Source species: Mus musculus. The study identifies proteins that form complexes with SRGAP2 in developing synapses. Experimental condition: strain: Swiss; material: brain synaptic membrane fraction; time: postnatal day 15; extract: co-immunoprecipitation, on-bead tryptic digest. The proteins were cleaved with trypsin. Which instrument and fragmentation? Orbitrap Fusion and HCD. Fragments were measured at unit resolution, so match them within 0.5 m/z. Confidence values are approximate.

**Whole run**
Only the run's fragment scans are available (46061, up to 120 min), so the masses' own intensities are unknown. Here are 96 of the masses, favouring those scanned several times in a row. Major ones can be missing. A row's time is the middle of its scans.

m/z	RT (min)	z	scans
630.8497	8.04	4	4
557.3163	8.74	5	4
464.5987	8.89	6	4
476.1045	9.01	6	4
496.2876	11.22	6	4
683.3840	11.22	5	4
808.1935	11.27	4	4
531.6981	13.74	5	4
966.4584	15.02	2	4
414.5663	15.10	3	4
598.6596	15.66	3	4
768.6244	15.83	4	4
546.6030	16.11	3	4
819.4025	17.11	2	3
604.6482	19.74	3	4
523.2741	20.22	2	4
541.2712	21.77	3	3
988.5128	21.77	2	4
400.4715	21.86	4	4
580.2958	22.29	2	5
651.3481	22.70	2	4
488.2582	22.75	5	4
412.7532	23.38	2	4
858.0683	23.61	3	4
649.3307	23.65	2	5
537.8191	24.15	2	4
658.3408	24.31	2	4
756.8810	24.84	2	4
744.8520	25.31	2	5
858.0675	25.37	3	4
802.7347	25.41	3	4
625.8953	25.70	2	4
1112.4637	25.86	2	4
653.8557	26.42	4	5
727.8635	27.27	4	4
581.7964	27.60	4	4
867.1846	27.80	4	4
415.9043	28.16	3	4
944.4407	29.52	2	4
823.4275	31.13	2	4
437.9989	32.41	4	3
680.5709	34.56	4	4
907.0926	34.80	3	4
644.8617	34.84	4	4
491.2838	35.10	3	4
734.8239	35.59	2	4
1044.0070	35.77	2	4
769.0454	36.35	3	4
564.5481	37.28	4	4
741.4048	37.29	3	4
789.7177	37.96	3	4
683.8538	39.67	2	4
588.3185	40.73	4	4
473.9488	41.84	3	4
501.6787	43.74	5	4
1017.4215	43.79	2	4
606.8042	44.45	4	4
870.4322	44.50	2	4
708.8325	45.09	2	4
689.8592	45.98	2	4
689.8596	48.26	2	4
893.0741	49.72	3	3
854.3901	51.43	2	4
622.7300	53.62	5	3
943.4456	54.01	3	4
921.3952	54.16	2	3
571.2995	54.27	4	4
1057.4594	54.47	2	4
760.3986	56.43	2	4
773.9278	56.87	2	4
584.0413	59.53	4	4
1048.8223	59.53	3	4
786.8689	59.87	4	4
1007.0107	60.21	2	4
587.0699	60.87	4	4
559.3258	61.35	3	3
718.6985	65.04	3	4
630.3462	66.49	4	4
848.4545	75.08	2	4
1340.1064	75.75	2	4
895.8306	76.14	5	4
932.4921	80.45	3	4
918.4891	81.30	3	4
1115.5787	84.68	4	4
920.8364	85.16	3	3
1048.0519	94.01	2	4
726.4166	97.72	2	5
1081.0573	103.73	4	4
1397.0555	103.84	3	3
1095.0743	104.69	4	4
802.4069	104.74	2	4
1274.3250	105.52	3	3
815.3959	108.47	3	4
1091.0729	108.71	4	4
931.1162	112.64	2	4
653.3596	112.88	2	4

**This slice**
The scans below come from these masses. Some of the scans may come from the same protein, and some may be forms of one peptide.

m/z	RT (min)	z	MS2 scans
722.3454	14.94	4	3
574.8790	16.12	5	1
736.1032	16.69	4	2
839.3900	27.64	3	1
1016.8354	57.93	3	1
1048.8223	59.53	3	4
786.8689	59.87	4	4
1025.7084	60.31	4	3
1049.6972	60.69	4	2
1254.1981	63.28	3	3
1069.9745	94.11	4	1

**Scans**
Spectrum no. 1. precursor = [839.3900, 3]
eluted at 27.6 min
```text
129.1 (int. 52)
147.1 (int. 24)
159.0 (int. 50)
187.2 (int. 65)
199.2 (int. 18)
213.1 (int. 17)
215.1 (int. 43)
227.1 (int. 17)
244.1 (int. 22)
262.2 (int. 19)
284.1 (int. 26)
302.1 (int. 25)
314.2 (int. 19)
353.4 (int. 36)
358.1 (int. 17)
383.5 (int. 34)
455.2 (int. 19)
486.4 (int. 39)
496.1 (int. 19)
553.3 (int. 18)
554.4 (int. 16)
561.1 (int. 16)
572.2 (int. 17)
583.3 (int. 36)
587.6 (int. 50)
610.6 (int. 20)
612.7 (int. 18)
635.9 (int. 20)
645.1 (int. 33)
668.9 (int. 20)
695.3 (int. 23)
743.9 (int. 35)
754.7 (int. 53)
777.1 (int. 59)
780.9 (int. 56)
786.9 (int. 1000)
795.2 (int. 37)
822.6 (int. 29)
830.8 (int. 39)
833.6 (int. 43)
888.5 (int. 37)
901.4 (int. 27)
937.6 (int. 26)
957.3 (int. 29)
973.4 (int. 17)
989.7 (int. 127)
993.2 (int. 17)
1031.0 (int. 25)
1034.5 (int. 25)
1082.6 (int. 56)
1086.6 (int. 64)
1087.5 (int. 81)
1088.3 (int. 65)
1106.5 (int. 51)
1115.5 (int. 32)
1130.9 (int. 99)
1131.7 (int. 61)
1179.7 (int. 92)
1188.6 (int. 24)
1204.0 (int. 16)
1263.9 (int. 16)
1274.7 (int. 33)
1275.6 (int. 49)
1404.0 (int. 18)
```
Peaks accounted for: 129.1: y1-18 | 147.1: y1 | 244.1: y2-18 | 645.1: y11^2 | 743.9: y13-18^2 | 786.9: y21^3 | 833.6: p-18^3 | 888.5: y16^2 | 989.7: y18^2 | 1082.6: y19^2 | 1086.6: y9 | 1130.9: y20^2 | 1179.7: y21^2
ID: GTPPWSDGLTTDDSERPQEGKDK, confident, 99%

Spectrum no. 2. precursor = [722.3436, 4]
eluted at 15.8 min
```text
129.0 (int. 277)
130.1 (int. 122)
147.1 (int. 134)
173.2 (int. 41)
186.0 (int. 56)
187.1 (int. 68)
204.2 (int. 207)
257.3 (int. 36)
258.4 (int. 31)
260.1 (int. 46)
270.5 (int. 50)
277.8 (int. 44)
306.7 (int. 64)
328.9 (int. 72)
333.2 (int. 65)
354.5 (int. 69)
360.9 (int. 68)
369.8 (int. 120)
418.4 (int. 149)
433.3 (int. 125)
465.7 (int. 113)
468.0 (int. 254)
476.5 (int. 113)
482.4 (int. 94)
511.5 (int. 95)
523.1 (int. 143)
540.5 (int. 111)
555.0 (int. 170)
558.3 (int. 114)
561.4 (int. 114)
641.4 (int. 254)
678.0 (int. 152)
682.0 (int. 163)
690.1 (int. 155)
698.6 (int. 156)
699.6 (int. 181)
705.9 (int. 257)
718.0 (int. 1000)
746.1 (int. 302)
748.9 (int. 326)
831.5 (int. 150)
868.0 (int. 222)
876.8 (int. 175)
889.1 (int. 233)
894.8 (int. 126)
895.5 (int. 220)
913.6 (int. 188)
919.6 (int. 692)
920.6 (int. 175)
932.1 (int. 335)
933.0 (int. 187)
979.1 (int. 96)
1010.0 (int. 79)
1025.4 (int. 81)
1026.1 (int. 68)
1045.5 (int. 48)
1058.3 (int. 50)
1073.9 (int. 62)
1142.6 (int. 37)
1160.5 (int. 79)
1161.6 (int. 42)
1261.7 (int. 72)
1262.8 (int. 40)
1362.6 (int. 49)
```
Peaks accounted for: none made
ID: no reliable match

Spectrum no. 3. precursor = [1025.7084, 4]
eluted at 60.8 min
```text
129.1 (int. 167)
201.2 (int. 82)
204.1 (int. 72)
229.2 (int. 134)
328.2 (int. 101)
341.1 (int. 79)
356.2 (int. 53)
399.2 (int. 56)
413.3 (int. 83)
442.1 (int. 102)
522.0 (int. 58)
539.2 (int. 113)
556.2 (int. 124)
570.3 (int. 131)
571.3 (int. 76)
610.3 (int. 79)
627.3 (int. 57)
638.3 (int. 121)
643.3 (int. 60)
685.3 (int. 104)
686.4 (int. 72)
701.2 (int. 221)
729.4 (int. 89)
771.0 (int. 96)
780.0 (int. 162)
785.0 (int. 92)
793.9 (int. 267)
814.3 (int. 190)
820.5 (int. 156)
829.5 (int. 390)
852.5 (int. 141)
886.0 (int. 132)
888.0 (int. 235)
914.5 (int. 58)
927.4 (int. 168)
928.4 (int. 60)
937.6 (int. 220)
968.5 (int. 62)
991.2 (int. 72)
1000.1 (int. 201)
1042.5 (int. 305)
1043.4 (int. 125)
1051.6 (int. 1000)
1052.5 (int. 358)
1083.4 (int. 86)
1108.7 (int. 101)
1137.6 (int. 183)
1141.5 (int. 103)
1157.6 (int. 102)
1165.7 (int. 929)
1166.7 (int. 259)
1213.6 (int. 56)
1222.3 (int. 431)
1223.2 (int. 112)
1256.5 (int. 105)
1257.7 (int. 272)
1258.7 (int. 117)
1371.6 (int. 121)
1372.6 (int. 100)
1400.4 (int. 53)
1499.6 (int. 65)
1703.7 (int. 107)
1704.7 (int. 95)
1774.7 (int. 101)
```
Peaks accounted for: 129.1: a2 or y1-18 | 204.1: y2 | 328.2: a4 | 341.1: y3 | 356.2: b4 | 413.3: b5 | 442.1: y4 | 522.0: y9^2 | 570.3: y5 | 610.3: a7 | 638.3: b7 | 643.3: b13^2 | 685.3: y6 | 701.2: b14^2 | 729.4: b15^2 | 793.9: b16^2 | 814.3: y7 | 829.5: b17^2 | 852.5: y15^2 | 886.0: b18^2 | 888.0: y16^2 | 914.5: b19^2 | 927.4: y8 | 928.4: y8 isotope | 937.6: y17^2 | 968.5: b10 | 991.2: b21-18^2 | 1000.1: b21^2 | 1042.5: y9 | 1043.4: y9 isotope | 1051.6: y19^2 | 1083.4: b11 | 1108.7: y20^2 | 1141.5: y10 | 1165.7: y22^2 | 1222.3: y23^2 | 1256.5: y11 | 1257.7: y24^2 | 1371.6: y12 | 1372.6: y12 isotope | 1400.4: b14 | 1499.6: y13 | 1703.7: y15 | 1704.7: y15 isotope | 1774.7: y16
ID: VGAKGPQQDSDSDDGEALGGNPMVAGFQDDVDIEDQTHGK, confident, 99%

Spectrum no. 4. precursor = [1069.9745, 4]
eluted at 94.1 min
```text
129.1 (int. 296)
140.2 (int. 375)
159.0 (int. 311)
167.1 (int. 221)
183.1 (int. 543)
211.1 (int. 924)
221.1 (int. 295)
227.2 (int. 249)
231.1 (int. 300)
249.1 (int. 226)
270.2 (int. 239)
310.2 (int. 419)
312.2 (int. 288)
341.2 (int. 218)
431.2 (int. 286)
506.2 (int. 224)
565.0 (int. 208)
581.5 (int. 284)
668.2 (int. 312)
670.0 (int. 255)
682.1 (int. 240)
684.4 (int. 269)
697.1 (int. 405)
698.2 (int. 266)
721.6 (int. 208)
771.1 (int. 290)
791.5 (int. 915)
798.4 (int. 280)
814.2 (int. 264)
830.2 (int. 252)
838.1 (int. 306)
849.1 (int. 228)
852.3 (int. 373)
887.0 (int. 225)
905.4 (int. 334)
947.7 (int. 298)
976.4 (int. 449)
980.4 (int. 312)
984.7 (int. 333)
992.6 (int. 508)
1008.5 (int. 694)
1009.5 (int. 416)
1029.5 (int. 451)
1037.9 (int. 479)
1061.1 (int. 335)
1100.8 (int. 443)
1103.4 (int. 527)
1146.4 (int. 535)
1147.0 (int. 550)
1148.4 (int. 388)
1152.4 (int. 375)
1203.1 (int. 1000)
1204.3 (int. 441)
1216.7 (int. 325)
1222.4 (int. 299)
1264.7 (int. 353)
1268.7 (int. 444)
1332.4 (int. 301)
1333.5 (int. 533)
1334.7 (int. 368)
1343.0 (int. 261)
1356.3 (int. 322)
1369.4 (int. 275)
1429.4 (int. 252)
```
Peaks accounted for: 227.2: b2-17 or b4-18^2 | 431.2: b8^2 | 771.1: b15^2 | 791.5: y13^2 | 849.1: y14^2 | 976.4: b9 | 992.6: b19^2 | 1029.5: y17^2 | 1100.8: y29^3 or b21-18^2 | 1146.4: y19^2 | 1203.1: y20^2 | 1222.4: y10 | 1268.7: y21^2 | 1332.4: y22^2 | 1369.4: y11
ID: DKQVSSESDPEGPIAAQMLSFVM(+15.99)DDPDFESDESDTQRR as its M+2 isotope, fairly confident, 90%

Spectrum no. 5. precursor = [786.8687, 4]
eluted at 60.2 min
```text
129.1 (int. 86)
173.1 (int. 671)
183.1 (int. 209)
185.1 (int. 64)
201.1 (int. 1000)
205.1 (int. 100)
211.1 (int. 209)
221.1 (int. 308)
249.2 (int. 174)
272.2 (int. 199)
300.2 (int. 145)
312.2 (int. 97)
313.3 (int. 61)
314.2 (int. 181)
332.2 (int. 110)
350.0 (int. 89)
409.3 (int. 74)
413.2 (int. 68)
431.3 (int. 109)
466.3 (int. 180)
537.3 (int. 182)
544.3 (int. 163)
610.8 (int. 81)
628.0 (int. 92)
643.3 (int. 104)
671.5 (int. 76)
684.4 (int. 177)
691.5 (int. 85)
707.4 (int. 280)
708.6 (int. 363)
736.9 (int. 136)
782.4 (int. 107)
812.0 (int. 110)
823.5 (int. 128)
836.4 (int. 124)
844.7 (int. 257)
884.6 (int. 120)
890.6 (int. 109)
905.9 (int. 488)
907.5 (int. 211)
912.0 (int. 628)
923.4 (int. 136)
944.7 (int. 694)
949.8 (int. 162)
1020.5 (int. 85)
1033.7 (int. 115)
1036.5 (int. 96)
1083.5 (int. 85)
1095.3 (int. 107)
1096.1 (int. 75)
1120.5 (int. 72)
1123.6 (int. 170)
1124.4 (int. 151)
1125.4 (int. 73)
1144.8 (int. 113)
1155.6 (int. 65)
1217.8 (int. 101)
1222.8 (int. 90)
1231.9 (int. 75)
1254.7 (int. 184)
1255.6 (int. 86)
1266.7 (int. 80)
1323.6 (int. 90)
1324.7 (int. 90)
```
Peaks accounted for: 173.1: a2 | 183.1: b2-18 | 201.1: b2 | 205.1: y3^2 | 272.2: y2 | 314.2: b3 | 409.3: y3 | 466.3: y4 | 537.3: y5 | 691.5: y13^2 | 707.4: y7 | 836.4: y8 | 844.7: y23^3 | 907.5: y9 | 912.0: y25^3 or y26-98^3 | 944.7: y26^3 | 1036.5: y10 | 1144.8: y21^2
ID: SLLPSDPM(+15.99)PSKNISLS(+79.97)SEEEAEGLAGHPR, doubtful, 35%; else SLLPSDPM(+15.99)PSKNIS(+79.97)LSSEEEAEGLAGHPR, doubtful, 25%; else SLLPSDPM(+15.99)PS(+79.97)KNISLSSEEEAEGLAGHPR, doubtful, 15%; else SLLPSDPM(+15.99)PSKNISLSS(+79.97)EEEAEGLAGHPR, doubtful, 15%

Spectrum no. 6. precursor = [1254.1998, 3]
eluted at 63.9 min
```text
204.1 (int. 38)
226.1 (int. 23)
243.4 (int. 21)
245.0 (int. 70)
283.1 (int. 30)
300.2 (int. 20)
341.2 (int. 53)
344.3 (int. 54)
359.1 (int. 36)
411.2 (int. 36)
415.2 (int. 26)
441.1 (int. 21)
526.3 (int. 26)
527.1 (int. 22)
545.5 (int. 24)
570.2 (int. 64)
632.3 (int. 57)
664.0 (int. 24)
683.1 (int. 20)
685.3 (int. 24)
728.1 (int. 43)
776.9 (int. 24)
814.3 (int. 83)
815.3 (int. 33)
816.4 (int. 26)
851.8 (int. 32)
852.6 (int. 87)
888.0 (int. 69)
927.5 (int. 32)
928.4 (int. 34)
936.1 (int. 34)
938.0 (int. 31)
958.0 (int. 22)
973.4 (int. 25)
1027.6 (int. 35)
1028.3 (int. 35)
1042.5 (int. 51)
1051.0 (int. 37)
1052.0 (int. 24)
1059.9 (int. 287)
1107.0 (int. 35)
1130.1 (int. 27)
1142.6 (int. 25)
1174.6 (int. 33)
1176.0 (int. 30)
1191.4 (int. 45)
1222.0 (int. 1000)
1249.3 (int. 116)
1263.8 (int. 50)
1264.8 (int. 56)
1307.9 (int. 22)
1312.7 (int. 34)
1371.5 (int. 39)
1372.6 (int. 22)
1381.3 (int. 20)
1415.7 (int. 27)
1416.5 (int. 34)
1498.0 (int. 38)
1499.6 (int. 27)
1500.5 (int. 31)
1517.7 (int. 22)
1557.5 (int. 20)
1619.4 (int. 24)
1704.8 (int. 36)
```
Against scan 3, the neutral mass is about 339.23 Da lighter. The peaks in common include that scan's y6, y7, y8, y9, y12, y13, y15^2 and y16^2.
Peaks accounted for: 204.1: y2 | 283.1: b3 | 341.2: y3 | 411.2: b4 | 526.3: b5 | 570.2: y5 | 685.3: y6 | 814.3: y7 | 852.6: y15^2 | 888.0: y16^2 | 927.5: y8 | 1028.3: b10-17 | 1042.5: y9 | 1059.9: y19^2 | 1222.0: y23-17^2 | 1371.5: y12 | 1372.6: y12 isotope | 1415.7: b14 | 1499.6: y13 | 1500.5: y13 isotope
ID: GPQQDSDSDDGEALGGNPM(+15.99)VAGFQDDVDIEDQTHGK, confident, 99%

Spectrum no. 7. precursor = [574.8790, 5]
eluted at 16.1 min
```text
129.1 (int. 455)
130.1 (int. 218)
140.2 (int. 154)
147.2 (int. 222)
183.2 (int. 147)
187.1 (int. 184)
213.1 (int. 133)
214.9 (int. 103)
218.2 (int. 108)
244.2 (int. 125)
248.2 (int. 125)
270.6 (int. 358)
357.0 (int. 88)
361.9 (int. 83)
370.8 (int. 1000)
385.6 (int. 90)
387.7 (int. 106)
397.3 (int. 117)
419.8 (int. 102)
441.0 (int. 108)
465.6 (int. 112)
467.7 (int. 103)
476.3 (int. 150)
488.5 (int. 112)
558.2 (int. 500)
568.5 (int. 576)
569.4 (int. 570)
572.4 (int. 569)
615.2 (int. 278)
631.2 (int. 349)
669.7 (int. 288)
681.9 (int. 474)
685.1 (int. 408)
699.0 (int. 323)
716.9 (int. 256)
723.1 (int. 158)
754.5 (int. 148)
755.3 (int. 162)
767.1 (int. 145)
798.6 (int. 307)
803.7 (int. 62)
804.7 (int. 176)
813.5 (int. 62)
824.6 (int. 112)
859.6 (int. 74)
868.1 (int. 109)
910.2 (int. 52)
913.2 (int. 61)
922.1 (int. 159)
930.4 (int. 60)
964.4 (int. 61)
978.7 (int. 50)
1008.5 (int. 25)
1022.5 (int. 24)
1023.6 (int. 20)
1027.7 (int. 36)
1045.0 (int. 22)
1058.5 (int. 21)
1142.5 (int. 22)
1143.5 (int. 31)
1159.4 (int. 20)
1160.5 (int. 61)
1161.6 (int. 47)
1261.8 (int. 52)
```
Peaks accounted for: 129.1: a1 or y1-18 | 147.2: y1 | 187.1: y2-17 | 370.8: b7^2 | 467.7: b9^2 | 558.2: y5 | 631.2: y11^2 | 669.7: b12^2 | 681.9: y12^2 | 755.3: b14^2 | 767.1: y14^2 | 824.6: y15^2 | 868.1: y16^2 | 930.4: y8 | 1008.5: y18-18^2 | 1142.5: y10-18 | 1143.5: y10-17 | 1160.5: y10 | 1161.6: y10 isotope
ID: RAPTRGTPPW(+15.99)SDGLTTDDSERPQEGK, leaning, 75%

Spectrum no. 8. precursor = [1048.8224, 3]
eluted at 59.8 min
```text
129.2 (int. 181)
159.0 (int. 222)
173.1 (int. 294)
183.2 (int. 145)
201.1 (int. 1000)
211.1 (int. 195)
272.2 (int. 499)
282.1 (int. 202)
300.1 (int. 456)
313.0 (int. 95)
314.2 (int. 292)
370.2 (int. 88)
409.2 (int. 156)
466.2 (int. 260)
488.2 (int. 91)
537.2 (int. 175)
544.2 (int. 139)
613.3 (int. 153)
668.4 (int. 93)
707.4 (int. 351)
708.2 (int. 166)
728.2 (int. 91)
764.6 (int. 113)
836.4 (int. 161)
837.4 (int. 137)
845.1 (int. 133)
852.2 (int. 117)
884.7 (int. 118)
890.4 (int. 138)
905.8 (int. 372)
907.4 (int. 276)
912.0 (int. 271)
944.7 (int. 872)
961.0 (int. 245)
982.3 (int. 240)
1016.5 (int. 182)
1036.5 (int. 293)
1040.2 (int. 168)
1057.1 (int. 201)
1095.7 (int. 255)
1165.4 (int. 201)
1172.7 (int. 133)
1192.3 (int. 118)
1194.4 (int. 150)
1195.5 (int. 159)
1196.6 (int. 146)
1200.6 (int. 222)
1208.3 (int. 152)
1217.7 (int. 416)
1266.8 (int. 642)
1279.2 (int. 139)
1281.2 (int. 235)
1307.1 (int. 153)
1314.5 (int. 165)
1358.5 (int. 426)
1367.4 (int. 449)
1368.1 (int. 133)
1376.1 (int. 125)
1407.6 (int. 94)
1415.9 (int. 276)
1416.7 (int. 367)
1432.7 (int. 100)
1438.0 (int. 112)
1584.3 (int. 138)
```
Peaks accounted for: 173.1: a2 | 183.2: b2-18 | 201.1: b2 | 272.2: y2 | 314.2: b3 | 409.2: y3 | 466.2: y4 | 537.2: y5 | 613.3: b6 | 707.4: y7 | 708.2: y7 isotope | 836.4: y8 | 890.4: y9-17 | 907.4: y9 | 944.7: y26^3 | 1016.5: p-98^3 | 1036.5: y10 | 1165.4: y11 | 1217.7: y23-98^2 or y22^2 | 1266.8: y23^2 | 1368.1: y25^2
ID: SLLPSDPM(+15.99)PSKNISLSS(+79.97)EEEAEGLAGHPR, doubtful, 25%; else SLLPSDPM(+15.99)PSKNISLS(+79.97)SEEEAEGLAGHPR, doubtful, 25%; else SLLPSDPM(+15.99)PSKNIS(+79.97)LSSEEEAEGLAGHPR, doubtful, 25%; else SLLPSDPM(+15.99)PS(+79.97)KNISLSSEEEAEGLAGHPR, doubtful, 10%

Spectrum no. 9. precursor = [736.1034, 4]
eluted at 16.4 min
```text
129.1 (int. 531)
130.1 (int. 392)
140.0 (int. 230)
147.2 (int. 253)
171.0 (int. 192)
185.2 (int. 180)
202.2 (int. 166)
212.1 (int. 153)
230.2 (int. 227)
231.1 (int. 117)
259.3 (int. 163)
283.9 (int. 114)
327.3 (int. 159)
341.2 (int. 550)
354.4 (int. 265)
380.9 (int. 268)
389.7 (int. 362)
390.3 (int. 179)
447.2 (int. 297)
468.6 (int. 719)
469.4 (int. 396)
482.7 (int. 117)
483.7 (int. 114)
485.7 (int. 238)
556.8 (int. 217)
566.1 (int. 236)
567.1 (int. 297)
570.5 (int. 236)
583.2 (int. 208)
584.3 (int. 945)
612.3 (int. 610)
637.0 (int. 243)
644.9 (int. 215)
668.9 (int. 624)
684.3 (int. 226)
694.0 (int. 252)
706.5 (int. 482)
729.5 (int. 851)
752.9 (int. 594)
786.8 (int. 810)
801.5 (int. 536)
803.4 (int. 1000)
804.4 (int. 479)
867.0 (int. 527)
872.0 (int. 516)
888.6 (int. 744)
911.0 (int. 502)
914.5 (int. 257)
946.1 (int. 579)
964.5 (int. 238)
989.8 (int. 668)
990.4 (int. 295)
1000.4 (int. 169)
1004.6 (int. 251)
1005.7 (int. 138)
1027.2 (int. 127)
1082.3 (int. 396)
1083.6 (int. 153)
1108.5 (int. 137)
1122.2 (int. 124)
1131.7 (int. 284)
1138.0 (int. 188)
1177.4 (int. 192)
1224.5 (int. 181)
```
Against scan 1, the neutral mass is about 425.24 Da heavier. Shared peaks include scan 1's y1, y11^2, y16^2, y18^2, y19^2 and y21^3.
Peaks accounted for: 129.1: y1-18 | 147.2: y1 | 341.2: b7^2 | 389.7: b8^2 | 390.3: y3 | 447.2: y4 | 482.7: b9^2 | 584.3: b6 | 612.3: b12^2 | 644.9: y11^2 | 668.9: b13^2 | 752.9: y13^2 | 786.8: y21^3 | 801.5: y7 | 803.4: y14^2 | 888.6: y16^2 | 946.1: y17^2 | 964.5: b9 | 989.8: y18^2 | 1082.3: y19^2 | 1122.2: y20-18^2
ID: APTRGTPPWSDGLTTDDSERPQEGKDK, confident, 99%

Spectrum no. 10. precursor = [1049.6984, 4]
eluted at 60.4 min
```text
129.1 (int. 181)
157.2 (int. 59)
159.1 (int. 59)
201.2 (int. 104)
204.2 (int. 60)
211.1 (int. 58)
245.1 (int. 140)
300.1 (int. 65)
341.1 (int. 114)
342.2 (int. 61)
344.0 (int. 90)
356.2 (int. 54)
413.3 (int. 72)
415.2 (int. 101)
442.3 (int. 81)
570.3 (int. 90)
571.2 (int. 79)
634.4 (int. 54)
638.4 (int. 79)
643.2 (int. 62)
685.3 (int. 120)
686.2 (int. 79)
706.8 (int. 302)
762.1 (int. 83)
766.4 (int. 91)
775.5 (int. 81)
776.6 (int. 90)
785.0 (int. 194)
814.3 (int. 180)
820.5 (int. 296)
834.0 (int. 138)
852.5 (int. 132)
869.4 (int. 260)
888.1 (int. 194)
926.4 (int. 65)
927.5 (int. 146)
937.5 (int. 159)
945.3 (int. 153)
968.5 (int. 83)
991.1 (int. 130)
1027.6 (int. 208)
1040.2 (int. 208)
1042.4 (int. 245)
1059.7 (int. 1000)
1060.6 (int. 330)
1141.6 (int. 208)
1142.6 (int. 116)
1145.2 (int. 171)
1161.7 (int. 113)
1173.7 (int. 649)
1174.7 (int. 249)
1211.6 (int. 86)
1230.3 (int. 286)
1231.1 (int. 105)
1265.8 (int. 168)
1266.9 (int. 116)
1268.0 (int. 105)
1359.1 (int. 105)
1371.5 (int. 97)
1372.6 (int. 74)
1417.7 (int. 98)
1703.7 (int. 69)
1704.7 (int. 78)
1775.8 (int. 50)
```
Against scan 3, the neutral mass is about 95.96 Da heavier. Recurring here: that scan's y8, y9, y10, y12, y15, y15^2, y16^2 and y17^2.
Peaks accounted for: 129.1: a2 or y1-18 | 157.2: b2 | 204.2: y2 | 211.1: b3-17 | 341.1: y3 | 356.2: b4 | 413.3: b5 | 442.3: y4 | 570.3: y5 | 634.4: b13-98^2 | 638.4: b7 | 685.3: y6 | 766.4: b8 | 785.0: b16-98^2 | 814.3: y7 | 820.5: b17-98^2 or y23^3 | 834.0: b16^2 | 852.5: y15^2 | 869.4: b17^2 | 888.1: y16^2 | 926.4: b18^2 | 927.5: y8 | 937.5: y17^2 | 968.5: b10 | 991.1: b21-98^2 | 1040.2: b21^2 | 1042.4: y9 | 1059.7: y19^2 | 1141.6: y10 | 1142.6: y10 isotope | 1145.2: y21^2 | 1173.7: y22^2 | 1211.6: b24^2 | 1230.3: y23^2 | 1265.8: y24^2 | 1371.5: y12 | 1372.6: y12 isotope | 1703.7: y15 | 1704.7: y15 isotope
ID: VGAKGPQQDSDS(+79.97)DDGEALGGNPM(+15.99)VAGFQDDVDIEDQTHGK, leaning, 70%; else VGAKGPQQDS(+79.97)DSDDGEALGGNPM(+15.99)VAGFQDDVDIEDQTHGK, doubtful, 20%

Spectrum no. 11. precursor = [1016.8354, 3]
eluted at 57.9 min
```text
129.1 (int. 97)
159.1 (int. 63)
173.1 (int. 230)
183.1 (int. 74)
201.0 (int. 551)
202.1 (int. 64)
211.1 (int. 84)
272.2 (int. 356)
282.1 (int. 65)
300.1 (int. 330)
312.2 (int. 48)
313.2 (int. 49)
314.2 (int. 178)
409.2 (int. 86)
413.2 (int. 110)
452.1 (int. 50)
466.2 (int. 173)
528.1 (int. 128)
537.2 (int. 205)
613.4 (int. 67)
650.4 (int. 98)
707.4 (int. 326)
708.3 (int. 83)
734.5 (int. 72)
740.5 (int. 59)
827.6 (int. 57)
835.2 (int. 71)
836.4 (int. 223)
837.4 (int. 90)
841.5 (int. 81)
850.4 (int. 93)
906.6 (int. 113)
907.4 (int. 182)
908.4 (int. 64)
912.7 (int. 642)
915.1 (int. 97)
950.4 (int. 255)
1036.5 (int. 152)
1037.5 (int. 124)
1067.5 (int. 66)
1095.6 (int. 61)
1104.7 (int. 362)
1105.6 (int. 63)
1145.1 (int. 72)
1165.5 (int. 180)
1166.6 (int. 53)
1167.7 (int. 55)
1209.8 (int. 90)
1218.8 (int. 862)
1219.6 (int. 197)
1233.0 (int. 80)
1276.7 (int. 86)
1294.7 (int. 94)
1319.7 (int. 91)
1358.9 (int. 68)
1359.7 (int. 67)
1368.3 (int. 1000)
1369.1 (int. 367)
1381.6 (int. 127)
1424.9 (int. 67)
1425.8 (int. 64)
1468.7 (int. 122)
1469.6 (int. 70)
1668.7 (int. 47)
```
Peaks accounted for: 173.1: a2 | 183.1: b2-18 | 201.0: b2 | 272.2: y2 | 314.2: b3 | 409.2: y3 | 466.2: y4 | 528.1: y15^3 | 537.2: y5 | 613.4: b6 | 650.4: y6 | 707.4: y7 | 708.3: y7 isotope | 734.5: b14^2 | 835.2: y16^2 | 836.4: y8 | 837.4: y8 isotope | 841.5: b8 | 907.4: y9 | 908.4: y9 isotope | 912.7: y26^3 | 950.4: y27^3 | 1036.5: y10 | 1037.5: y10 isotope | 1095.6: y21-18^2 | 1104.7: y21^2 | 1165.5: y11 | 1166.6: y11 isotope | 1209.8: y23-18^2 | 1218.8: y23^2 | 1294.7: y12 | 1319.7: y25^2 | 1368.3: y26^2 | 1381.6: y13 | 1424.9: y27^2 | 1468.7: y14 | 1469.6: y14 isotope | 1668.7: y16
ID: SLLPSDPMPSKNISLSSEEEAEGLAGHPR, confident, 99%

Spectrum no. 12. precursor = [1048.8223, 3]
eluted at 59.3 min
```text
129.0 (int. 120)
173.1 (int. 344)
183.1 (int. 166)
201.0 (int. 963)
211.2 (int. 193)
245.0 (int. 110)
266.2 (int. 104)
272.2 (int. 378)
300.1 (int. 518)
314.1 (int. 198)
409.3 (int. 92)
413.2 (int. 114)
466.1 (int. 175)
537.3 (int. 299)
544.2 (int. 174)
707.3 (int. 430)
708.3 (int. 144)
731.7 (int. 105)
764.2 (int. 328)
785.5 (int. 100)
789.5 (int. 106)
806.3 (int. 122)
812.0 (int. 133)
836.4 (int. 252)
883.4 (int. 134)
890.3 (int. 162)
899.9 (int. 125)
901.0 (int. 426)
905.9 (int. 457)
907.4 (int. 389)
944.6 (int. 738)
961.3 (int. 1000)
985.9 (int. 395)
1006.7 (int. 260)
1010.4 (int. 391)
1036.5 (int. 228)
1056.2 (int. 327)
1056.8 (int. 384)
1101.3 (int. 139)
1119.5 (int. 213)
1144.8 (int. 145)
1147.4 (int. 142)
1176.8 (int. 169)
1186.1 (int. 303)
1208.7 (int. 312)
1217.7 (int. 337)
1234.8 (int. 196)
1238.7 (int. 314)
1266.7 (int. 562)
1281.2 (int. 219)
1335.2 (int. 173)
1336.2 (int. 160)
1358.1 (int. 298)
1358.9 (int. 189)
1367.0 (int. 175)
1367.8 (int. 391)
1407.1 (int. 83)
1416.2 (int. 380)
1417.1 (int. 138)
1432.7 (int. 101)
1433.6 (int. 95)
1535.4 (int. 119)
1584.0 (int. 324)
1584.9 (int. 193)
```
Peaks accounted for: 173.1: a2 | 201.0: b2 | 272.2: y2 | 314.1: b3 | 409.3: y3 | 466.1: y4 | 537.3: y5 | 707.3: y7 | 708.3: y7 isotope | 836.4: y8 | 890.3: y9-17 | 907.4: y9 | 944.6: y26^3 | 1036.5: y10 | 1119.5: b20^2 | 1144.8: y21^2 | 1147.4: y11-18 | 1217.7: y23-98^2 or y22^2 | 1266.7: y23^2 | 1367.0: y26-98^2 | 1367.8: y25^2 | 1407.1: y26-18^2 | 1416.2: y26^2
ID: SLLPSDPM(+15.99)PSKNISLSS(+79.97)EEEAEGLAGHPR, doubtful, 30%; else SLLPSDPM(+15.99)PSKNISLS(+79.97)SEEEAEGLAGHPR, doubtful, 25%; else SLLPSDPM(+15.99)PSKNIS(+79.97)LSSEEEAEGLAGHPR, doubtful, 25%; else SLLPSDPM(+15.99)PS(+79.97)KNISLSSEEEAEGLAGHPR, doubtful, 10%

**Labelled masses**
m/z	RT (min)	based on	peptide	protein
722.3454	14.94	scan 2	not assigned	-
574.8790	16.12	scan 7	RAPTRGTPPW(+15.99)SDGLTTDDSERPQEGK (uncertain)	Rabl6, if the peptide is right
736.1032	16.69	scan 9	APTRGTPPWSDGLTTDDSERPQEGKDK	Rabl6
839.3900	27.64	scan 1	GTPPWSDGLTTDDSERPQEGKDK	Rabl6
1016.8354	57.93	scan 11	SLLPSDPMPSKNISLSSEEEAEGLAGHPR	Rabl6
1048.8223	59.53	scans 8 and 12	SLLPSDPM(+15.99)PSKNISLSS(+79.97)EEEAEGLAGHPR (site uncertain)	Rabl6
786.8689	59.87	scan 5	SLLPSDPM(+15.99)PSKNISLS(+79.97)SEEEAEGLAGHPR (site uncertain)	Rabl6
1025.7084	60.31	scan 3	VGAKGPQQDSDSDDGEALGGNPMVAGFQDDVDIEDQTHGK	Rabl6
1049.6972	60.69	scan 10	VGAKGPQQDSDS(+79.97)DDGEALGGNPM(+15.99)VAGFQDDVDIEDQTHGK (site uncertain)	Rabl6
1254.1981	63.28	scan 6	GPQQDSDSDDGEALGGNPM(+15.99)VAGFQDDVDIEDQTHGK	Rabl6
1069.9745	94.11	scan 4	DKQVSSESDPEGPIAAQMLSFVM(+15.99)DDPDFESDESDTQRR as its M+2 isotope	Rabl6

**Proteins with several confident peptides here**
- Scans 1, 3, 4, 5, 6, 8, 9, 10, 11 and 12: 6 peptides of Rab-like protein 6 (Rabl6, Q5U3K5). These scans cover residues 427-495 and 521-583 of its 725 residues. Scan 7 may belong here too.